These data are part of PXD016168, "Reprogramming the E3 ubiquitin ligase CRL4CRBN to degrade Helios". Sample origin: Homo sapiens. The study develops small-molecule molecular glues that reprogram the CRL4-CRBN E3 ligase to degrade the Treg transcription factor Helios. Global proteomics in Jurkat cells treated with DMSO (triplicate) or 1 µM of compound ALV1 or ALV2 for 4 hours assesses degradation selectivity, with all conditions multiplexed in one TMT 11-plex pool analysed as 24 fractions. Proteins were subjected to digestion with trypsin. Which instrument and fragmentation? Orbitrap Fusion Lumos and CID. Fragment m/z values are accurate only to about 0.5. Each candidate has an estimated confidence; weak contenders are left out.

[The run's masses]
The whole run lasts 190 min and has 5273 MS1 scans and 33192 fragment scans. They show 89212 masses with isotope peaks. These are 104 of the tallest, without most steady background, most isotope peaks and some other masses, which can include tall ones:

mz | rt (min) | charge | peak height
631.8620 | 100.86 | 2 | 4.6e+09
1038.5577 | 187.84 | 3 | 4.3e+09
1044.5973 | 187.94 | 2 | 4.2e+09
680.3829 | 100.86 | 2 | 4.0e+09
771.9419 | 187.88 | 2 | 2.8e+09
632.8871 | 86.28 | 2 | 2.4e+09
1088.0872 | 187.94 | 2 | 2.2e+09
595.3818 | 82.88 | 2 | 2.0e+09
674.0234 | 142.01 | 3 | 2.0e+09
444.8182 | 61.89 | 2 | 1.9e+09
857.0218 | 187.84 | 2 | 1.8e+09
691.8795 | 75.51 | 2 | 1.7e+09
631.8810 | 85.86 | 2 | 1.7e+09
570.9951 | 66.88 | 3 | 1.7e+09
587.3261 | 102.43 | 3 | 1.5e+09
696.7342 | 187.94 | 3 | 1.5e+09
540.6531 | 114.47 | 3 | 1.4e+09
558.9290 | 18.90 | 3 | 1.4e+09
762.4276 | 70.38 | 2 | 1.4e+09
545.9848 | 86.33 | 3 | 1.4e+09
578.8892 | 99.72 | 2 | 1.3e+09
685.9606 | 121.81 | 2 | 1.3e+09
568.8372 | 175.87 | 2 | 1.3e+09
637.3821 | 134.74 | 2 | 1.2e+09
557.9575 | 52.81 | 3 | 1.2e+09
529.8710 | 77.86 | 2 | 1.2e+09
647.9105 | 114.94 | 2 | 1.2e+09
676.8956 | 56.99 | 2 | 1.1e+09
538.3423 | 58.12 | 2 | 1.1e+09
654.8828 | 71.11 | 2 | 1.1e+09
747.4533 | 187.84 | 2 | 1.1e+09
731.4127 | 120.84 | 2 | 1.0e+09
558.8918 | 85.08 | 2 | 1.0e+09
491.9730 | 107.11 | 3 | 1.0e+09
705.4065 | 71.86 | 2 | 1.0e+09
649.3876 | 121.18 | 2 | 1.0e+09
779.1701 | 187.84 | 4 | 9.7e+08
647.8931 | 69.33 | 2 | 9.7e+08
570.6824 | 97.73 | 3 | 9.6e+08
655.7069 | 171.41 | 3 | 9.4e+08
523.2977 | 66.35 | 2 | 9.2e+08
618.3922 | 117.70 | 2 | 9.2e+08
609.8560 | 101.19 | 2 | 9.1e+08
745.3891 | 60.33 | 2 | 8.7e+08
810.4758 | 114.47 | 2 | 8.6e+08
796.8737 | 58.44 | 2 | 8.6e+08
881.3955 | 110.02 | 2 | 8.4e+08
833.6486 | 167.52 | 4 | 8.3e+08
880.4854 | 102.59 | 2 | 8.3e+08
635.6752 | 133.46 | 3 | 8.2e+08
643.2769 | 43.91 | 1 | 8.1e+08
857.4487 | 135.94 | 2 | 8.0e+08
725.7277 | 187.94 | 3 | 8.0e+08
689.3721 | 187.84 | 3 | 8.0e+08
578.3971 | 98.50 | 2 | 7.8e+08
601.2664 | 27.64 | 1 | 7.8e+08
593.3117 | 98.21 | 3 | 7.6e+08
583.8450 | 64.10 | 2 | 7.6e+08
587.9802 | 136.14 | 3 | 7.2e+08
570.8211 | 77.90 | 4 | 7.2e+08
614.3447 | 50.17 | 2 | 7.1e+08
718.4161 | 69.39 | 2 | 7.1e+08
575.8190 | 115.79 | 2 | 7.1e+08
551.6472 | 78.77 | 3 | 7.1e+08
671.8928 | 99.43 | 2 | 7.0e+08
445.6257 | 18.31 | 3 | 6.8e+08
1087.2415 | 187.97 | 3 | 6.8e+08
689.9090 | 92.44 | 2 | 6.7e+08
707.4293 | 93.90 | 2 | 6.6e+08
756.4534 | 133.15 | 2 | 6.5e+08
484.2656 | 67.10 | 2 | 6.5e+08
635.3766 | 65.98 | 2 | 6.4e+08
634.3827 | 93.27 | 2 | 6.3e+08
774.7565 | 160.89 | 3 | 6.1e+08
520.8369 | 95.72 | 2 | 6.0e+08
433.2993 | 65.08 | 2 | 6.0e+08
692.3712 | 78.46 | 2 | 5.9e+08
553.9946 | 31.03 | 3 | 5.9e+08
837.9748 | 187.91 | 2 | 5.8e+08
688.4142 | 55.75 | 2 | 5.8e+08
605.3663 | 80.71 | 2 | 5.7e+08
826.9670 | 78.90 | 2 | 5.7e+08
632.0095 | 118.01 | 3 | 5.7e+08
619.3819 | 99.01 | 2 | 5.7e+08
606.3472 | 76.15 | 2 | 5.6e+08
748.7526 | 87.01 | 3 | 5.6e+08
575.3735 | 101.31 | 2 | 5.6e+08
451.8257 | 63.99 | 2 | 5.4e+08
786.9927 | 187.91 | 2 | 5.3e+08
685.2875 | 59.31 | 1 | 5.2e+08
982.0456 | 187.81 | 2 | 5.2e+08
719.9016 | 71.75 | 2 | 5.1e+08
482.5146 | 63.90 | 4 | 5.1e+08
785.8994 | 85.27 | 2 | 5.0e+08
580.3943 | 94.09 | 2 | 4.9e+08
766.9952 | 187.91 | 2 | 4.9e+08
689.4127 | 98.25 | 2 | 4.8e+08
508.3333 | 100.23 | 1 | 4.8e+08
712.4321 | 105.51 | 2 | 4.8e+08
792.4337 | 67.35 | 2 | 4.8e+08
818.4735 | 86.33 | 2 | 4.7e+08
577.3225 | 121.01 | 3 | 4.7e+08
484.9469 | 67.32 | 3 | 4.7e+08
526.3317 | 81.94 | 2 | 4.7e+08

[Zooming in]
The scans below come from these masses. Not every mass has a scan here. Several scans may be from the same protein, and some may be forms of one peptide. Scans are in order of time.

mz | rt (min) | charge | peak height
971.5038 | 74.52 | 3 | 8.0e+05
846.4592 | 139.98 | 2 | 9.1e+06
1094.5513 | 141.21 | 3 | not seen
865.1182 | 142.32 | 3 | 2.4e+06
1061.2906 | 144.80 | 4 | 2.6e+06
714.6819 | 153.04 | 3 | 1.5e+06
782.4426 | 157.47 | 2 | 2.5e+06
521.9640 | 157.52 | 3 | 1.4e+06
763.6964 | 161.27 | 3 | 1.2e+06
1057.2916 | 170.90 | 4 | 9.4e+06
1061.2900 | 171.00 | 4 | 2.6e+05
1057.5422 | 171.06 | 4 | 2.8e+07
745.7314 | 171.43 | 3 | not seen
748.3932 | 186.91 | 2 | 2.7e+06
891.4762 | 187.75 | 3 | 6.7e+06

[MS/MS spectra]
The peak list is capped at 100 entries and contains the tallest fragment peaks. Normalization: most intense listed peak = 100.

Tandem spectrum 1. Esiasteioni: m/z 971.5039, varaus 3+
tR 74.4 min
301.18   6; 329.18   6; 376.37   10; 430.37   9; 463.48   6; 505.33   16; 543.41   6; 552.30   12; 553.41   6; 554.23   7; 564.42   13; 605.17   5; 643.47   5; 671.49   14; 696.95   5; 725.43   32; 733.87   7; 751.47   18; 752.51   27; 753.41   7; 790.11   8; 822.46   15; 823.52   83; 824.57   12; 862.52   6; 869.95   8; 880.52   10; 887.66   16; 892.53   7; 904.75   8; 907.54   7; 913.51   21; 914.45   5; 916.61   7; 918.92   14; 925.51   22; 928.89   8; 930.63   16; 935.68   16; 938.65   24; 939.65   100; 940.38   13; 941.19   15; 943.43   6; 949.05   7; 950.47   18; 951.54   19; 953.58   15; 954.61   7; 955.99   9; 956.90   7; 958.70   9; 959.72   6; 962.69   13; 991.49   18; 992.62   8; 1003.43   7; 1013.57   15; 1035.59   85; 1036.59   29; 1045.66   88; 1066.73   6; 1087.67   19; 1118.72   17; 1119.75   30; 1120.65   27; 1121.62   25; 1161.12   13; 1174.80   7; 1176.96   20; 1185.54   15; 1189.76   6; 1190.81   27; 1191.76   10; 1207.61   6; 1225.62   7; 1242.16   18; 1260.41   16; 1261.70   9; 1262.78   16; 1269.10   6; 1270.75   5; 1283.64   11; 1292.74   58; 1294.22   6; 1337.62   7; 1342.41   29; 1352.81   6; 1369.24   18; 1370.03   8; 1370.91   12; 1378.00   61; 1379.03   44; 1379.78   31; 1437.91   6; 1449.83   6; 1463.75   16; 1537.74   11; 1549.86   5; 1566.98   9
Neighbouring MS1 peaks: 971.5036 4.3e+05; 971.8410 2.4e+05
Call: (+229.16)-VTLQSEAESC(+57.02)EGK(+229.16)PDC(+57.02)VTSK(+229.16) (0.99)
Assignments: y1 (376.37) | y2 (463.48) | y3 (564.42) | y5 (823.52) | y6 (938.65) | y7 (1035.59) | y8^2+ (696.95) | y9 (1449.83) | y9^2+ (725.43) | y10^2+ (790.11) | y11^2+ (869.95) | y12^2+ (913.51) | y14^2+ (1013.57) | y17^2+ (1185.54) | y18^2+ (1242.16) | y19^2+ (1292.74) | b1 (329.18) | b2 (430.37) | b3 (543.41) | b4 (671.49) | b6 (887.66) | b7 (958.70) | b8 (1087.67) | b9 (1174.80) | b11 (1463.75) | b13^2+ (939.65) | b15^2+ (1045.66) | b18^2+ (1225.62) | b19^2+ (1269.10) | b19-H2O^2+ (1260.41) | a1 (301.18) | a4 (643.47) | b13-H2O^2+ or a7 (930.63) | y5 isotope (824.57) | b7 isotope (959.72) | y7 isotope (1036.59)

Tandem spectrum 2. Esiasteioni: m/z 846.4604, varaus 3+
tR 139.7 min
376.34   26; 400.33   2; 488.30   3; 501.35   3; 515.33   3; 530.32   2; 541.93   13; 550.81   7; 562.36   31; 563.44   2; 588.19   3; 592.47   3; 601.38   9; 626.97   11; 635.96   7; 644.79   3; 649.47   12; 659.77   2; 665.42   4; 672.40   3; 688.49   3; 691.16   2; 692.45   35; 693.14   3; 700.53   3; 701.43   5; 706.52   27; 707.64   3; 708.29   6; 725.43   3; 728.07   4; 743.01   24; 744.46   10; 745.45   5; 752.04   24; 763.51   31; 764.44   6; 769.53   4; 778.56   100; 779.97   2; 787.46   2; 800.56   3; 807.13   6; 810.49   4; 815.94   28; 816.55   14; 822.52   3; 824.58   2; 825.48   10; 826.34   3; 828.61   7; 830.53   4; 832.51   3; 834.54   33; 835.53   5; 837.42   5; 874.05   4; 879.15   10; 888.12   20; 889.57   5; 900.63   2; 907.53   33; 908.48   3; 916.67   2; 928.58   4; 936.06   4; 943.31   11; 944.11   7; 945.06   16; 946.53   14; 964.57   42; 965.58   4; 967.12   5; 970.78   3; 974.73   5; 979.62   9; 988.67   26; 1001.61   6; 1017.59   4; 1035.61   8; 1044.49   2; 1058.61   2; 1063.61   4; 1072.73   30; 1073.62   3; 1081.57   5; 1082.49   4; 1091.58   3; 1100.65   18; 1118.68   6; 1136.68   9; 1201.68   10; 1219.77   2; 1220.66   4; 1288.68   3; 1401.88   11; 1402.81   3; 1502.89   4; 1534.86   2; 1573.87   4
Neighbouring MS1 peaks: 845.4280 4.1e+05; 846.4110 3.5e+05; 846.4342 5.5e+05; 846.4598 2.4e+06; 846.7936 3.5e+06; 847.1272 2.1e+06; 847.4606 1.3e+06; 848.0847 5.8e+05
Call: (+229.16)-AVDTQVGTVTSLTAGGSGGSWK(+229.16) (0.99)
Assignments: y1 (376.34) | y2 (562.36) | y3 (649.47) | y4 (706.52) | y5 (763.51) | y7 (907.53) | y8 (964.57) | y9 (1035.61) | y10 (1136.68) | b2 (400.33) | b3 (515.33) | b5 (744.46) | b7 (900.63) | b8 (1001.61) | b9 (1100.65) | b10 (1201.68) | b10^2+ (601.38) | b11 (1288.68) | b12 (1401.88) | b12^2+ (701.43) | b13 (1502.89) | b13^2+ (752.04) | b14 (1573.87) | b14^2+ (787.46) | b15^2+ (815.94) | b17^2+ (888.12) | b18^2+ (916.67) | b19^2+ (945.06) | b20^2+ (988.67) | b21^2+ (1081.57) | y4-H2O (688.49) | y6-H2O (832.51) | y7-H2O (889.57) | y8-H2O (946.53) | y9-H2O (1017.59) | y10-H2O (1118.68) | b6-H2O (825.48) | b12-H2O^2+ (692.45) | b13-H2O^2+ (743.01) | b14-H2O^2+ (778.56) | b17-H2O^2+ (879.15) | b20-H2O^2+ (979.62) | b21-H2O^2+ or a9 (1072.73) | y2 isotope (563.44) | y4 isotope (707.64) | y5 isotope (764.44) | b6-H2O isotope (826.34) | y7 isotope (908.48) | y8 isotope (965.58) | b12 isotope (1402.81)

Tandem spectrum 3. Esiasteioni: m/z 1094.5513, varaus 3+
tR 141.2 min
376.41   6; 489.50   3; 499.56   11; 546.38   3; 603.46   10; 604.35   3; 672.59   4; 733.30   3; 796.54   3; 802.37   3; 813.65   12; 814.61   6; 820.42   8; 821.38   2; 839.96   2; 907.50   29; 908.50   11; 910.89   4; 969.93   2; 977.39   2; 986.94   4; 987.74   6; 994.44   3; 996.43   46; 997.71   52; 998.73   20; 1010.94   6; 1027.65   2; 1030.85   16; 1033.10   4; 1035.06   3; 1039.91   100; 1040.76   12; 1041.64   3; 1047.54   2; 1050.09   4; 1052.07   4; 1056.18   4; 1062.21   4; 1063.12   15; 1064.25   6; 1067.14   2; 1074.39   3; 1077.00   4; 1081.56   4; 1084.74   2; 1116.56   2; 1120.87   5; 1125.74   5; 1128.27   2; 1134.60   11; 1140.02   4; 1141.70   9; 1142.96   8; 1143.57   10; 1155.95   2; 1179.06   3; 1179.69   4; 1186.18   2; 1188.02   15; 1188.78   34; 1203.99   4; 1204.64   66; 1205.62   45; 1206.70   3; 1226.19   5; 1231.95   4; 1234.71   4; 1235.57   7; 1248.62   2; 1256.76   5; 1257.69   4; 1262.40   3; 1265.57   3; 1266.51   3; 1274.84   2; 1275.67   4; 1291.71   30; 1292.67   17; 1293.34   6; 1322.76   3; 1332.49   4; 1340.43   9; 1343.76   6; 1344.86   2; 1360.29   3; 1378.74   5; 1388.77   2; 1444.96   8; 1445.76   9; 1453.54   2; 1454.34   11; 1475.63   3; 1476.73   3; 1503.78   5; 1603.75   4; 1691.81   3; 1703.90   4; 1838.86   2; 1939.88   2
Call: (+229.16)-M(+15.99)QNNSSPSISPNTSFTSDGSPSPLGGIK(+229.16) (0.99)
Assignments: y1 (376.41) | y2 (489.50) | y4 (603.46) | y6 (813.65) | y8 (997.71) | y8^2+ (499.56) | y9 (1084.74) | y10 (1141.70) | y11 (1256.76) | y12 (1343.76) | y15^2+ (839.96) | y18^2+ (996.43) | y19^2+ (1039.91) | y22^2+ (1188.02) | y23^2+ (1231.95) | y25^2+ (1332.49) | b5 (820.42) | b6 (907.50) | b9 (1204.64) | b10 (1291.71) | b11 (1388.77) | b13 (1603.75) | b20^2+ (1142.96) | b24^2+ (1340.43) | y19-H2O^2+ (1030.85) | y4 isotope (604.35) | y6 isotope (814.61) | b5 isotope (821.38) | b6 isotope (908.50) | y8 isotope (998.73) | b9 isotope (1205.62) | y11 isotope (1257.69) | b10 isotope (1292.67) | y12 isotope (1344.86)

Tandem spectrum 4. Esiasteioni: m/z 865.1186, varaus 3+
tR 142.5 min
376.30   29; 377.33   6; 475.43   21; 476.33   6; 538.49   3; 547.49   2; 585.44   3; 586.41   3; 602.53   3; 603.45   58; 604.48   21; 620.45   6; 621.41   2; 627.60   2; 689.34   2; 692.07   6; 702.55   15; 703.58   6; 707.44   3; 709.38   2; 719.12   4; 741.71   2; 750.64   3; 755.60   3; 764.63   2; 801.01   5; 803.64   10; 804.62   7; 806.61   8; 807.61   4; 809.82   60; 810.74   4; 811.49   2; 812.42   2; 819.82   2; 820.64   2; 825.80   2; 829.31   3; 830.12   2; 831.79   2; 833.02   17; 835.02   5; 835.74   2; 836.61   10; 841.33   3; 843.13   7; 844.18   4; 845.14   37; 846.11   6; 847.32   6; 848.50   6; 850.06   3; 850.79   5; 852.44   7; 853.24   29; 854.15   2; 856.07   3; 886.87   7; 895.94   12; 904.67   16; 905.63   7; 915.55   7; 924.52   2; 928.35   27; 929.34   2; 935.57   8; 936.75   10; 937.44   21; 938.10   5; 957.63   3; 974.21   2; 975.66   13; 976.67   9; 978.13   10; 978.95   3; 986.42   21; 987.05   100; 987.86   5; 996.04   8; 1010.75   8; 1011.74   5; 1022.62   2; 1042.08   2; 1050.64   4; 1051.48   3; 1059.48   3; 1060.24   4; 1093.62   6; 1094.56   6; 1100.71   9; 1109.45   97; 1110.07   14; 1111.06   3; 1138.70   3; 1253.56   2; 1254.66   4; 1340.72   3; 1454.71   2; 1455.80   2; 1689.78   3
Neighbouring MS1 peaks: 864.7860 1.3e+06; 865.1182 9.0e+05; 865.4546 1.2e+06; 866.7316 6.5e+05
Call: (+229.16)-GFSVSVESAC(+57.02)SNYATTVQVK(+229.16) isolated at M+1 (0.80); or (+229.16)-GFSVSVESAC(+57.02)SN(+0.98)YATTVQVK(+229.16) (0.20)
Assignments, assuming the first: y1 (376.30) | y2 (475.43) | y3 (603.45) | y4 (702.55) | y5 (803.64) | y6 (904.67) | y7 (975.66) | y8 (1138.70) | y11^2+ (750.64) | y16^2+ (987.05) | b4 (620.45) | b5 (707.44) | b6 (806.61) | b7 (935.57) | b8 (1022.62) | b9 (1093.62) | b11 (1340.72) | b12 (1454.71) | b13^2+ (809.82) | b14^2+ (845.14) | b19^2+ (1109.45) | y3-H2O (585.44) | y3-NH3 (586.41) | y7-H2O (957.63) | y16-H2O^2+ (978.13) | y1 isotope (377.33) | y2 isotope (476.33) | y3 isotope (604.48) | b4 isotope (621.41) | y4 isotope (703.58) | b6 isotope (807.61) | y6 isotope (905.63) | y7 isotope (976.67) | b12 isotope (1455.80)

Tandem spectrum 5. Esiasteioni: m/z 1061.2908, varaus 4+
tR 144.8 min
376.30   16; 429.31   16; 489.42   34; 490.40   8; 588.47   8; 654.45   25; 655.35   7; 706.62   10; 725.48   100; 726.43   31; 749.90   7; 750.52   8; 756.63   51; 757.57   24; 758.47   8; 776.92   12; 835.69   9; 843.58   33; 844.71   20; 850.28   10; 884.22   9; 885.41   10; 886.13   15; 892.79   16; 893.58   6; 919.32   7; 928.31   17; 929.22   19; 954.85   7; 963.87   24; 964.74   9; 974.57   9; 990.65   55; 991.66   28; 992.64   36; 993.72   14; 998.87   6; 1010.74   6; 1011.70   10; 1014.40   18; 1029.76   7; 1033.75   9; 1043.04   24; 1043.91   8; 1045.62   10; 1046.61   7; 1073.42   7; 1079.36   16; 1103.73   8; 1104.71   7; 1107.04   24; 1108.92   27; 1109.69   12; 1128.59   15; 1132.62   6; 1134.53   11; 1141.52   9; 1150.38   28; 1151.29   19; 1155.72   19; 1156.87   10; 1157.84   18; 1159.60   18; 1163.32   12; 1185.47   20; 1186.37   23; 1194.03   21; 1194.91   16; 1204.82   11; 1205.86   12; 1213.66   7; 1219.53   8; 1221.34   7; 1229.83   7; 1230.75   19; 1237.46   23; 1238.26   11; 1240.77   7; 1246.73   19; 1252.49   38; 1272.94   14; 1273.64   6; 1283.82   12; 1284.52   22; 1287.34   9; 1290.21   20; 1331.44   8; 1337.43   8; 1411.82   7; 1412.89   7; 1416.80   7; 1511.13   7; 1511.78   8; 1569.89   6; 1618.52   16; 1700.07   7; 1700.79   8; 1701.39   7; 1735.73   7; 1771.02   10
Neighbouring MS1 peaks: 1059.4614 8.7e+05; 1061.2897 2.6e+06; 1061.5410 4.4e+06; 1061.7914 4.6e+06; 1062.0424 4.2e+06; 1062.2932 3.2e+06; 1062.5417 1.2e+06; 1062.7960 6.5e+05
Call: (+229.16)-AQPGAAPGIYQQSAEASSSQGTAANSQSYTIM(+15.99)SPAVLK(+229.16) (0.99)
Assignments: y1 (376.30) | y2 (489.42) | y3 (588.47) | y5 (756.63) | y6 (843.58) | y7 (990.65) | y8 (1103.73) | y9 (1204.82) | y13^2+ (835.69) | y14^2+ (892.79) | y19^2+ (1107.04) | y22^2+ (1237.46) | y23^2+ (1272.94) | y24^2+ (1337.43) | b2 (429.31) | b5 (654.45) | b6 (725.48) | b9 (992.64) | b10 (1155.72) | b11 (1283.82) | b12 (1411.82) | b12^2+ (706.62) | b13^2+ (749.90) | b14 (1569.89) | b17^2+ (929.22) | b21^2+ (1108.92) | b25^2+ (1287.34) | b9-H2O (974.57) | b24-H2O^2+ (1221.34) | y20^2+ or b22-H2O^2+ (1150.38) | y2 isotope (490.40) | b5 isotope (655.35) | b6 isotope (726.43) | y5 isotope (757.57) | y6 isotope (844.71) | y7 isotope (991.66) | b9 isotope (993.72) | y8 isotope (1104.71) | b10 isotope (1156.87) | b12 isotope (1412.89)

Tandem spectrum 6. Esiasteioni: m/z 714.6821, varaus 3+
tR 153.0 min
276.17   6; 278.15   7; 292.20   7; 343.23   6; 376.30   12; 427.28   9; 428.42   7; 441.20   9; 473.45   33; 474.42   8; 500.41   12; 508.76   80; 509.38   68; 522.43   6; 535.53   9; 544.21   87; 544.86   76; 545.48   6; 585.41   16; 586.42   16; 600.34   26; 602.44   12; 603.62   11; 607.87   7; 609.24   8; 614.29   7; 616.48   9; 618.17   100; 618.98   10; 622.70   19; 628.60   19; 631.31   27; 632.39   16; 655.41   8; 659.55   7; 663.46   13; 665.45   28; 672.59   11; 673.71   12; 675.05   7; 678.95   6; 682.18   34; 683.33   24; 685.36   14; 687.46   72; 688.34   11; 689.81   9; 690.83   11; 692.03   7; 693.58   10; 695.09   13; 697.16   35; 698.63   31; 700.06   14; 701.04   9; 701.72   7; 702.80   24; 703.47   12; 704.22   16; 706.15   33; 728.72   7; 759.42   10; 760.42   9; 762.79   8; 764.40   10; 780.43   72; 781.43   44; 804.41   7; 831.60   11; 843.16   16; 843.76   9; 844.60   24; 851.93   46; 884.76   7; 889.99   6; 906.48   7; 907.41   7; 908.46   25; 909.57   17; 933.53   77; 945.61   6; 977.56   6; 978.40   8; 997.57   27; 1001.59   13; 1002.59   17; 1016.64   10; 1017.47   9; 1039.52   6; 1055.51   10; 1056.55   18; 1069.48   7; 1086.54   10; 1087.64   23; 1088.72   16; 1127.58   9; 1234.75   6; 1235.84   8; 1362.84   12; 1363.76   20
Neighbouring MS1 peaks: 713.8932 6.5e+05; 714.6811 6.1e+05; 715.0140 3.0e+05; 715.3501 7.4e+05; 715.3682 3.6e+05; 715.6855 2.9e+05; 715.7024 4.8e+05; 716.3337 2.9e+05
Call: (+229.16)-MLQTQNAAFQPNQYQM (0.90)
Assignments: y2 (278.15) | y3 (441.20) | y6 (780.43) | y7 (908.46) | y8 (1055.51) | b3 (602.44) | b4 (703.47) | b5 (831.60) | b6 (945.61) | b6^2+ (473.45) | b7 (1016.64) | b8 (1087.64) | b8^2+ (544.21) | b9 (1234.75) | b9^2+ (618.17) | b10 (1362.84) | b10^2+ (682.18) | b13^2+ (851.93) | b3-NH3 (585.41) | b4-H2O (685.36) | b8-H2O^2+ (535.53) | y6 isotope (781.43) | y7 isotope (909.57) | b8 isotope (1088.72)

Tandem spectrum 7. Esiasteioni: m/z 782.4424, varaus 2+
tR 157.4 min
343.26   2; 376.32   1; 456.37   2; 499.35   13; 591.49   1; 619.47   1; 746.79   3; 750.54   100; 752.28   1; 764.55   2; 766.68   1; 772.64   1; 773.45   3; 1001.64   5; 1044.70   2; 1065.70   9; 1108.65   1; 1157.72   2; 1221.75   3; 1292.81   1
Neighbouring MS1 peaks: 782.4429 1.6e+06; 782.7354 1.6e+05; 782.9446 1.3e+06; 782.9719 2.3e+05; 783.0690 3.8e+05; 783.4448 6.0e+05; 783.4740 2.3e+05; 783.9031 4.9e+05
Call: (+229.16)-LLYM(+15.99)AIDGVAPR (0.99)
Assignments: y5 (499.35) | b2 (456.37) | b3 (619.47) | b7 (1065.70) | b10 (1292.81) | a3 (591.49) | precursor-H2O^2+ (773.45)

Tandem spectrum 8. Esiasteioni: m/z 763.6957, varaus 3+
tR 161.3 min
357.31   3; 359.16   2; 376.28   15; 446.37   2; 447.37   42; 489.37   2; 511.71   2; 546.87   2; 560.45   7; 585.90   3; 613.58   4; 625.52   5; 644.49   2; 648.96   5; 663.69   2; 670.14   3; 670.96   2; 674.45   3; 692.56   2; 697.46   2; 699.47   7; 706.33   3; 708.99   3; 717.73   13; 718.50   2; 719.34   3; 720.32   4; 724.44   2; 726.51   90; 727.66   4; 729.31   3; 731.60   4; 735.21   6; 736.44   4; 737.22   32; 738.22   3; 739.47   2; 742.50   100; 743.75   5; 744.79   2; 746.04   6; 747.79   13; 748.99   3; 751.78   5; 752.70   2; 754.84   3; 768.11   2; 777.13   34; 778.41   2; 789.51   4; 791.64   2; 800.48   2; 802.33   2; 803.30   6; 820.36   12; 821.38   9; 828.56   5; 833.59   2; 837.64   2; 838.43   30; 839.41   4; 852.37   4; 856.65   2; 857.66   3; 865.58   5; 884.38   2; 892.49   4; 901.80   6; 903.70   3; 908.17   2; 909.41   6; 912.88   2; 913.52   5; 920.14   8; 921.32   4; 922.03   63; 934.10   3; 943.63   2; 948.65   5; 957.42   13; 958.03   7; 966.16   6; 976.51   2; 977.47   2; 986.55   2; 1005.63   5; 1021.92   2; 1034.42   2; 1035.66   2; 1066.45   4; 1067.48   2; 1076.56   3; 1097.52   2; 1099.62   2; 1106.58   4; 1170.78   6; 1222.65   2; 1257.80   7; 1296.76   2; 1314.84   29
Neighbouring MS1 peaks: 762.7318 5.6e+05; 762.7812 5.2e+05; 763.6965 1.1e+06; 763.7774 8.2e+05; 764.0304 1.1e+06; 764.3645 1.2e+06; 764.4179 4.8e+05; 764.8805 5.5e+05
Call: FDSNC(+57.02)ITPGTEFMDNLAK(+229.16) (0.99)
Assignments: y1 (376.28) | y2 (447.37) | y3 (560.45) | y4 (674.45) | y5 (789.51) | y11^2+ (726.51) | y12^2+ (777.13) | b6 (737.22) | b7 (838.43) | b11 (1222.65) | b16^2+ (922.03) | b17^2+ (957.42) | b6-H2O (719.34) | b6-NH3 (720.32) | b7-H2O (820.36) | y11-H2O^2+ or y11-NH3^2+ (717.73) | b6 isotope (738.22) | b7 isotope (839.41)

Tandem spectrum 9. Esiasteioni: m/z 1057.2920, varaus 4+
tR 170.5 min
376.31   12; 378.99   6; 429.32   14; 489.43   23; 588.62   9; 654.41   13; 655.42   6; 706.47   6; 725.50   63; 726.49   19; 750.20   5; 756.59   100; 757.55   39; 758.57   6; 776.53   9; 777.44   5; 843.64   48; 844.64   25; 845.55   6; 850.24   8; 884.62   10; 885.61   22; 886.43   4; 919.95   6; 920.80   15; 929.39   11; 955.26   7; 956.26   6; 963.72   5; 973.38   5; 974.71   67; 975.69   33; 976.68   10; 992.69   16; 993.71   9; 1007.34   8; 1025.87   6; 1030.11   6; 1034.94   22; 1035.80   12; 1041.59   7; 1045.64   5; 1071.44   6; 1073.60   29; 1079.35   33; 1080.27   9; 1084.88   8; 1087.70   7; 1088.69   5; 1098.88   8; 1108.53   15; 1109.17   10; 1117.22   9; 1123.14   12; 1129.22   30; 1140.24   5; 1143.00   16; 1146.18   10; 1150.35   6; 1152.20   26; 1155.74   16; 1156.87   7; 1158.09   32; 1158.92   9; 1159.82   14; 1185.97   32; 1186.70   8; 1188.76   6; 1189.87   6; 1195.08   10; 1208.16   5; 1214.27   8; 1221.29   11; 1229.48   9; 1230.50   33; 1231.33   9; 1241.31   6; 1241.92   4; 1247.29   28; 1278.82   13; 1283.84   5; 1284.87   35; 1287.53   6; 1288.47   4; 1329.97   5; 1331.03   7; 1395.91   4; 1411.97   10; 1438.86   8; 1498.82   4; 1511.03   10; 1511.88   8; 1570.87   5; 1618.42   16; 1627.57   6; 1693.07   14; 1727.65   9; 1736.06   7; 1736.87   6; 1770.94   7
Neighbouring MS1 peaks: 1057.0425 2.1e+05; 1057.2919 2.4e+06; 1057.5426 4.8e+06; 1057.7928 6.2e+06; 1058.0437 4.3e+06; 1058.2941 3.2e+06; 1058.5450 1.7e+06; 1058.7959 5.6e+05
Against scan 5, the neutral mass is about 16.00 Da lighter. Recurring here: that scan's b11, b12, b21^2+, y1, y2, y3, y5 and y6. Shifted by that mass, divided by the ion's charge: that scan's y7 to 974.71, y8 to 1087.70, y9 to 1188.76, y14^2+ to 884.62, y19^2+ to 1098.88.
Call: (+229.16)-AQPGAAPGIYQQSAEASSSQGTAANSQSYTIMSPAVLK(+229.16) (0.99)
Assignments: y1 (376.31) | y2 (489.43) | y3 (588.62) | y5 (756.59) | y5^2+ (378.99) | y6 (843.64) | y7 (974.71) | y8 (1087.70) | y9 (1188.76) | y11 (1438.86) | y14^2+ (884.62) | y19^2+ (1098.88) | y21^2+ (1185.97) | y22^2+ (1229.48) | b2 (429.32) | b5 (654.41) | b6 (725.50) | b9 (992.69) | b10 (1155.74) | b11 (1283.84) | b12 (1411.97) | b13 (1498.82) | b15^2+ (850.24) | b16^2+ (885.61) | b21^2+ (1108.53) | b23^2+ (1195.08) | b24^2+ (1230.50) | b33^2+ (1736.06) | b24-H2O^2+ (1221.29) | b29-H2O^2+ (1511.03) | b5 isotope (655.42) | b6 isotope (726.49) | y5 isotope (757.55) | y6 isotope (844.64) | y7 isotope (975.69) | b9 isotope (993.71) | y8 isotope (1088.69) | b10 isotope (1156.87)

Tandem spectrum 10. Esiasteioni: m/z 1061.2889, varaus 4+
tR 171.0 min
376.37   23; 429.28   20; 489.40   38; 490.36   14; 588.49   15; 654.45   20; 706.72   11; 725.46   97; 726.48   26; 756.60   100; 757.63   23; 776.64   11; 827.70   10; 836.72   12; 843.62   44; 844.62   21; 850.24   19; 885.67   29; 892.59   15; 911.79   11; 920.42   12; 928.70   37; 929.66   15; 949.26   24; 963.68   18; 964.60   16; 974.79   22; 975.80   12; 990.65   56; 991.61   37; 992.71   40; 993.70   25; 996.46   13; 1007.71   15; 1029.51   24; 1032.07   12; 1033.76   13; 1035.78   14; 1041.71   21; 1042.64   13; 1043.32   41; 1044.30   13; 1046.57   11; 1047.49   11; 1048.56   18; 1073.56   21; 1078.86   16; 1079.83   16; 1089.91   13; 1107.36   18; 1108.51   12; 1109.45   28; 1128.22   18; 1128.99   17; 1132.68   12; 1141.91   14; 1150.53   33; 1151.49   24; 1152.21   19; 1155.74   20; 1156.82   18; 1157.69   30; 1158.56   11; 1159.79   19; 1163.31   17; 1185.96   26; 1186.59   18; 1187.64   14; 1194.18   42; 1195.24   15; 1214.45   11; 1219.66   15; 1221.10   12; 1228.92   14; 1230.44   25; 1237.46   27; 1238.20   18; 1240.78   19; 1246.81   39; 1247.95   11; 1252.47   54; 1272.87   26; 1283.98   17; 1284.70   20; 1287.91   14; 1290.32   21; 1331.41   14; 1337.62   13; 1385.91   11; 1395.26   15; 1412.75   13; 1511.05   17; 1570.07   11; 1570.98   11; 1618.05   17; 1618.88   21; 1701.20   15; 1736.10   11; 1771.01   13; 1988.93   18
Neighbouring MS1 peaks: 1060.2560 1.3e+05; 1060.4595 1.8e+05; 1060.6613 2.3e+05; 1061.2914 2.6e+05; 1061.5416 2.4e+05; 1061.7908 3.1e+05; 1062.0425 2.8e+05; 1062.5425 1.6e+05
The same precursor as scan 5, but 26 min later. The peaks in common include that scan's y2, y3, y5, y6, y7, y14^2+, y22^2+ and y23^2+.
Call: (+229.16)-AQPGAAPGIYQQSAEASSSQGTAANSQSYTIM(+15.99)SPAVLK(+229.16) (0.99)
Assignments: y1 (376.37) | y2 (489.40) | y3 (588.49) | y5 (756.60) | y6 (843.62) | y7 (990.65) | y14^2+ (892.59) | y20^2+ (1150.53) | y22^2+ (1237.46) | y23^2+ (1272.87) | b2 (429.28) | b5 (654.45) | b6 (725.46) | b9 (992.71) | b10 (1155.74) | b24^2+ (1230.44) | b27-H2O^2+ (1385.91) | y2 isotope (490.36) | b6 isotope (726.48) | y5 isotope (757.63) | y6 isotope (844.62) | y7 isotope (991.61) | b9 isotope (993.70) | b10 isotope (1156.82)

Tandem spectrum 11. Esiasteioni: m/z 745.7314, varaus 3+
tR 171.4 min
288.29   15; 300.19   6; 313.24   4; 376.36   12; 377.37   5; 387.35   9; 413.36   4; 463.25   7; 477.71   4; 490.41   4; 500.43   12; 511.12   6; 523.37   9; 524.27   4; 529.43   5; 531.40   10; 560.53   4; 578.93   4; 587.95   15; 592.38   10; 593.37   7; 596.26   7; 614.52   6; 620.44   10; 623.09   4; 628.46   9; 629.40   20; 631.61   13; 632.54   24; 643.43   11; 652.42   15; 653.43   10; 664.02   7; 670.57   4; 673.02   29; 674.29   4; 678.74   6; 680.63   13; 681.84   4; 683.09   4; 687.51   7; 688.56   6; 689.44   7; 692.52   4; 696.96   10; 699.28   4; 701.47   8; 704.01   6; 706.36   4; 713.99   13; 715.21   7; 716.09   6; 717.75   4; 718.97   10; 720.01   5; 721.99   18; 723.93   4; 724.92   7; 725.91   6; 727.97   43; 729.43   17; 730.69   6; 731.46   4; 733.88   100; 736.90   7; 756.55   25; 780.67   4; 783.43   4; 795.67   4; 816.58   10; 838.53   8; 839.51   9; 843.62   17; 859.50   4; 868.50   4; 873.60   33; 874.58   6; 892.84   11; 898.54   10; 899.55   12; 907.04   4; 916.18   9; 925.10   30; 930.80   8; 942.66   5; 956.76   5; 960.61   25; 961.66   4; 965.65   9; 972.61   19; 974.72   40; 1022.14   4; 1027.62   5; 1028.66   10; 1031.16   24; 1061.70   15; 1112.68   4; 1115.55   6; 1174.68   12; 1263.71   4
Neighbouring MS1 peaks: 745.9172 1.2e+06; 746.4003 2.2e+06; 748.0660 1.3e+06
Call: (+229.16)-IWNLSEN(+0.98)STSGSTQLVLR (0.95)
Assignments: y2 (288.29) | y3 (387.35) | y4 (500.43) | y5 (628.46) | y6 (729.43) | y7 (816.58) | y8 (873.60) | y9 (960.61) | y10 (1061.70) | y10^2+ (531.40) | y12 (1263.71) | y12^2+ (632.54) | y13^2+ (696.96) | b2 (529.43) | b3 (643.43) | b4 (756.55) | b5 (843.62) | b6 (972.61) | b8 (1174.68) | b14^2+ (868.50) | b15^2+ (925.10) | b16^2+ (974.72) | b17^2+ (1031.16) | y9-H2O (942.66) | b9-H2O^2+ (629.40) | b10-H2O^2+ (673.02) | b11-H2O^2+ (701.47) | b15-H2O^2+ (916.18) | b16-H2O^2+ (965.65) | y8 isotope (874.58) | y9 isotope (961.66)

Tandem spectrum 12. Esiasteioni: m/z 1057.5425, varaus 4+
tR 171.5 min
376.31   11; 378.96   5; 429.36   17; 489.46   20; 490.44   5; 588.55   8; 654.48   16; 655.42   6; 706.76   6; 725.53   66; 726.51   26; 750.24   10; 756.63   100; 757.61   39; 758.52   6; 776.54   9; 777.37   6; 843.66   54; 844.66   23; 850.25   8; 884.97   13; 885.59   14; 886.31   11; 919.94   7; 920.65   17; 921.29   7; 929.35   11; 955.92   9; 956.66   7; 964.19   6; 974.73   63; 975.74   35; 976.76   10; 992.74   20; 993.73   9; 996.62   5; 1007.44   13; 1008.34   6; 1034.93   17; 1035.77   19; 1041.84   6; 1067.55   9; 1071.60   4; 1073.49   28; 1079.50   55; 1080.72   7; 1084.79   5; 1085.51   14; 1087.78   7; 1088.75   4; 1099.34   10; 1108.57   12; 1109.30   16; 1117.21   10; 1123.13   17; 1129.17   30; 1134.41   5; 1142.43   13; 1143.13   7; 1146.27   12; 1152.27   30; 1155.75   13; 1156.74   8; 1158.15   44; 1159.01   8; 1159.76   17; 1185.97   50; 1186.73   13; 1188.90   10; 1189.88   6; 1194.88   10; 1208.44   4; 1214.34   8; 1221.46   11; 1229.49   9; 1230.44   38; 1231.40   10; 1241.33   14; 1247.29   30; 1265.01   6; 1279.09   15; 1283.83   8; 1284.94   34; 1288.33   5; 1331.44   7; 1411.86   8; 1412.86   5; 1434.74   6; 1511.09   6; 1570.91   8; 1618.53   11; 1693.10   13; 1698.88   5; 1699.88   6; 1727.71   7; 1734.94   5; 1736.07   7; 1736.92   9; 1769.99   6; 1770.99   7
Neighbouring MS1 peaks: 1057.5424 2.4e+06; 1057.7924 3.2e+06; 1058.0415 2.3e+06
Call: (+229.16)-AQPGAAPGIYQQSAEASSSQGTAANSQSYTIMSPAVLK(+229.16) isolated at M+1 (0.45); or (+229.16)-AQPGAAPGIYQQSAEASSSQGTAAN(+0.98)SQSYTIMSPAVLK(+229.16) (0.25); or (+229.16)-AQPGAAPGIYQQSAEASSSQGTAANSQ(+0.98)SYTIMSPAVLK(+229.16) (0.10); or something else (0.20)
Assignments, assuming the first: y1 (376.31) | y2 (489.46) | y3 (588.55) | y5 (756.63) | y5^2+ (378.96) | y6 (843.66) | y7 (974.73) | y8 (1087.78) | y9 (1188.90) | y18^2+ (1034.93) | y20^2+ (1142.43) | y21^2+ (1185.97) | y22^2+ (1229.49) | y23^2+ (1265.01) | b2 (429.36) | b5 (654.48) | b6 (725.53) | b9 (992.74) | b10 (1155.75) | b11 (1283.83) | b12 (1411.86) | b13^2+ (750.24) | b15 (1698.88) | b16 (1769.99) | b16^2+ (885.59) | b21^2+ (1108.57) | b23^2+ (1194.88) | b24^2+ (1230.44) | b33^2+ (1736.07) | y7-H2O (956.66) | y2 isotope (490.44) | b5 isotope (655.42) | b6 isotope (726.51) | y5 isotope (757.61) | y6 isotope (844.66) | y7 isotope (975.74) | b9 isotope (993.73) | y8 isotope (1088.75) | b10 isotope (1156.74) | y9 isotope (1189.88) | b12 isotope (1412.86) | b15 isotope (1699.88) | b16 isotope (1770.99)

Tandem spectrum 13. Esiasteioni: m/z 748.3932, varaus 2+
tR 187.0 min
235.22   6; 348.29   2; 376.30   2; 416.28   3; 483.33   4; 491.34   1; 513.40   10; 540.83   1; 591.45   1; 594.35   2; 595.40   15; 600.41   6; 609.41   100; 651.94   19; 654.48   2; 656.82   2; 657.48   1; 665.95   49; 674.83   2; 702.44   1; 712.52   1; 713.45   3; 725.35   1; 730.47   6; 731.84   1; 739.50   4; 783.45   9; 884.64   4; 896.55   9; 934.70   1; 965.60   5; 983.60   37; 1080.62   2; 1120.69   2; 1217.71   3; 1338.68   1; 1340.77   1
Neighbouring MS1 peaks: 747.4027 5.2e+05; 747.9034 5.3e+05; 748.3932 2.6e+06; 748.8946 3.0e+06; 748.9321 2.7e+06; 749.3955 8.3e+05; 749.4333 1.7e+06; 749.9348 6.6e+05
Call: (+229.16)-NFYELSPHIF (0.99)
Assignments: y3 (416.28) | y4 (513.40) | y5 (600.41) | y6 (713.45) | b2 (491.34) | b3 (654.48) | b4 (783.45) | b5 (896.55) | b6 (983.60) | b7 (1080.62) | b8 (1217.71) | b8^2+ (609.41) | b9^2+ (665.95) | y6-H2O^2+ (348.29) | b6-H2O (965.60) | precursor-H2O^2+ (739.50)

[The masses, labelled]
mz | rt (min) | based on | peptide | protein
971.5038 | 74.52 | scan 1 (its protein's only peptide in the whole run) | (+229.16)-VTLQSEAESC(+57.02)EGK(+229.16)PDC(+57.02)VTSK(+229.16) | ZNF451 (rests on one peptide)
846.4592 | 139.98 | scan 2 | (+229.16)-AVDTQVGTVTSLTAGGSGGSWK(+229.16) | APEH
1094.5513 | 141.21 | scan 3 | (+229.16)-M(+15.99)QNNSSPSISPNTSFTSDGSPSPLGGIK(+229.16) | XRN2
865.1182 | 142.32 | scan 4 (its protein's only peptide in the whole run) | (+229.16)-GFSVSVESAC(+57.02)SNYATTVQVK(+229.16) isolated at M+1 (uncertain) | LIMK2 (rests on one peptide)
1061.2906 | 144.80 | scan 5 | (+229.16)-AQPGAAPGIYQQSAEASSSQGTAANSQSYTIM(+15.99)SPAVLK(+229.16) | RBM10
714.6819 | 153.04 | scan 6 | (+229.16)-MLQTQNAAFQPNQYQM | XRN2
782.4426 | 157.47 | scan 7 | (+229.16)-LLYM(+15.99)AIDGVAPR | XRN2
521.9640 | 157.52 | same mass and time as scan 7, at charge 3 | (+229.16)-LLYM(+15.99)AIDGVAPR | XRN2
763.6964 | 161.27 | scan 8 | FDSNC(+57.02)ITPGTEFMDNLAK(+229.16) | XRN2
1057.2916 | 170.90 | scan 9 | (+229.16)-AQPGAAPGIYQQSAEASSSQGTAANSQSYTIMSPAVLK(+229.16) | RBM10
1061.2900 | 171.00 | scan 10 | (+229.16)-AQPGAAPGIYQQSAEASSSQGTAANSQSYTIM(+15.99)SPAVLK(+229.16) | RBM10
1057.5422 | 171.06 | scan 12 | (+229.16)-AQPGAAPGIYQQSAEASSSQGTAANSQSYTIMSPAVLK(+229.16) isolated at M+1 (only a guess) | RBM10, if the peptide is right
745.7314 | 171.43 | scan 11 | (+229.16)-IWNLSEN(+0.98)STSGSTQLVLR | TBL1XR1
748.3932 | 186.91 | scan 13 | (+229.16)-NFYELSPHIF | MYO1B
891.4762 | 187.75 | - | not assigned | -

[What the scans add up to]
- Scans 3, 6, 7 and 8: 4 peptides of 5'-3' exoribonuclease 2 (XRN2, Q9H0D6). These scans cover residues 97-108, 155-172, 466-493 and 896-911 of its 950 residues.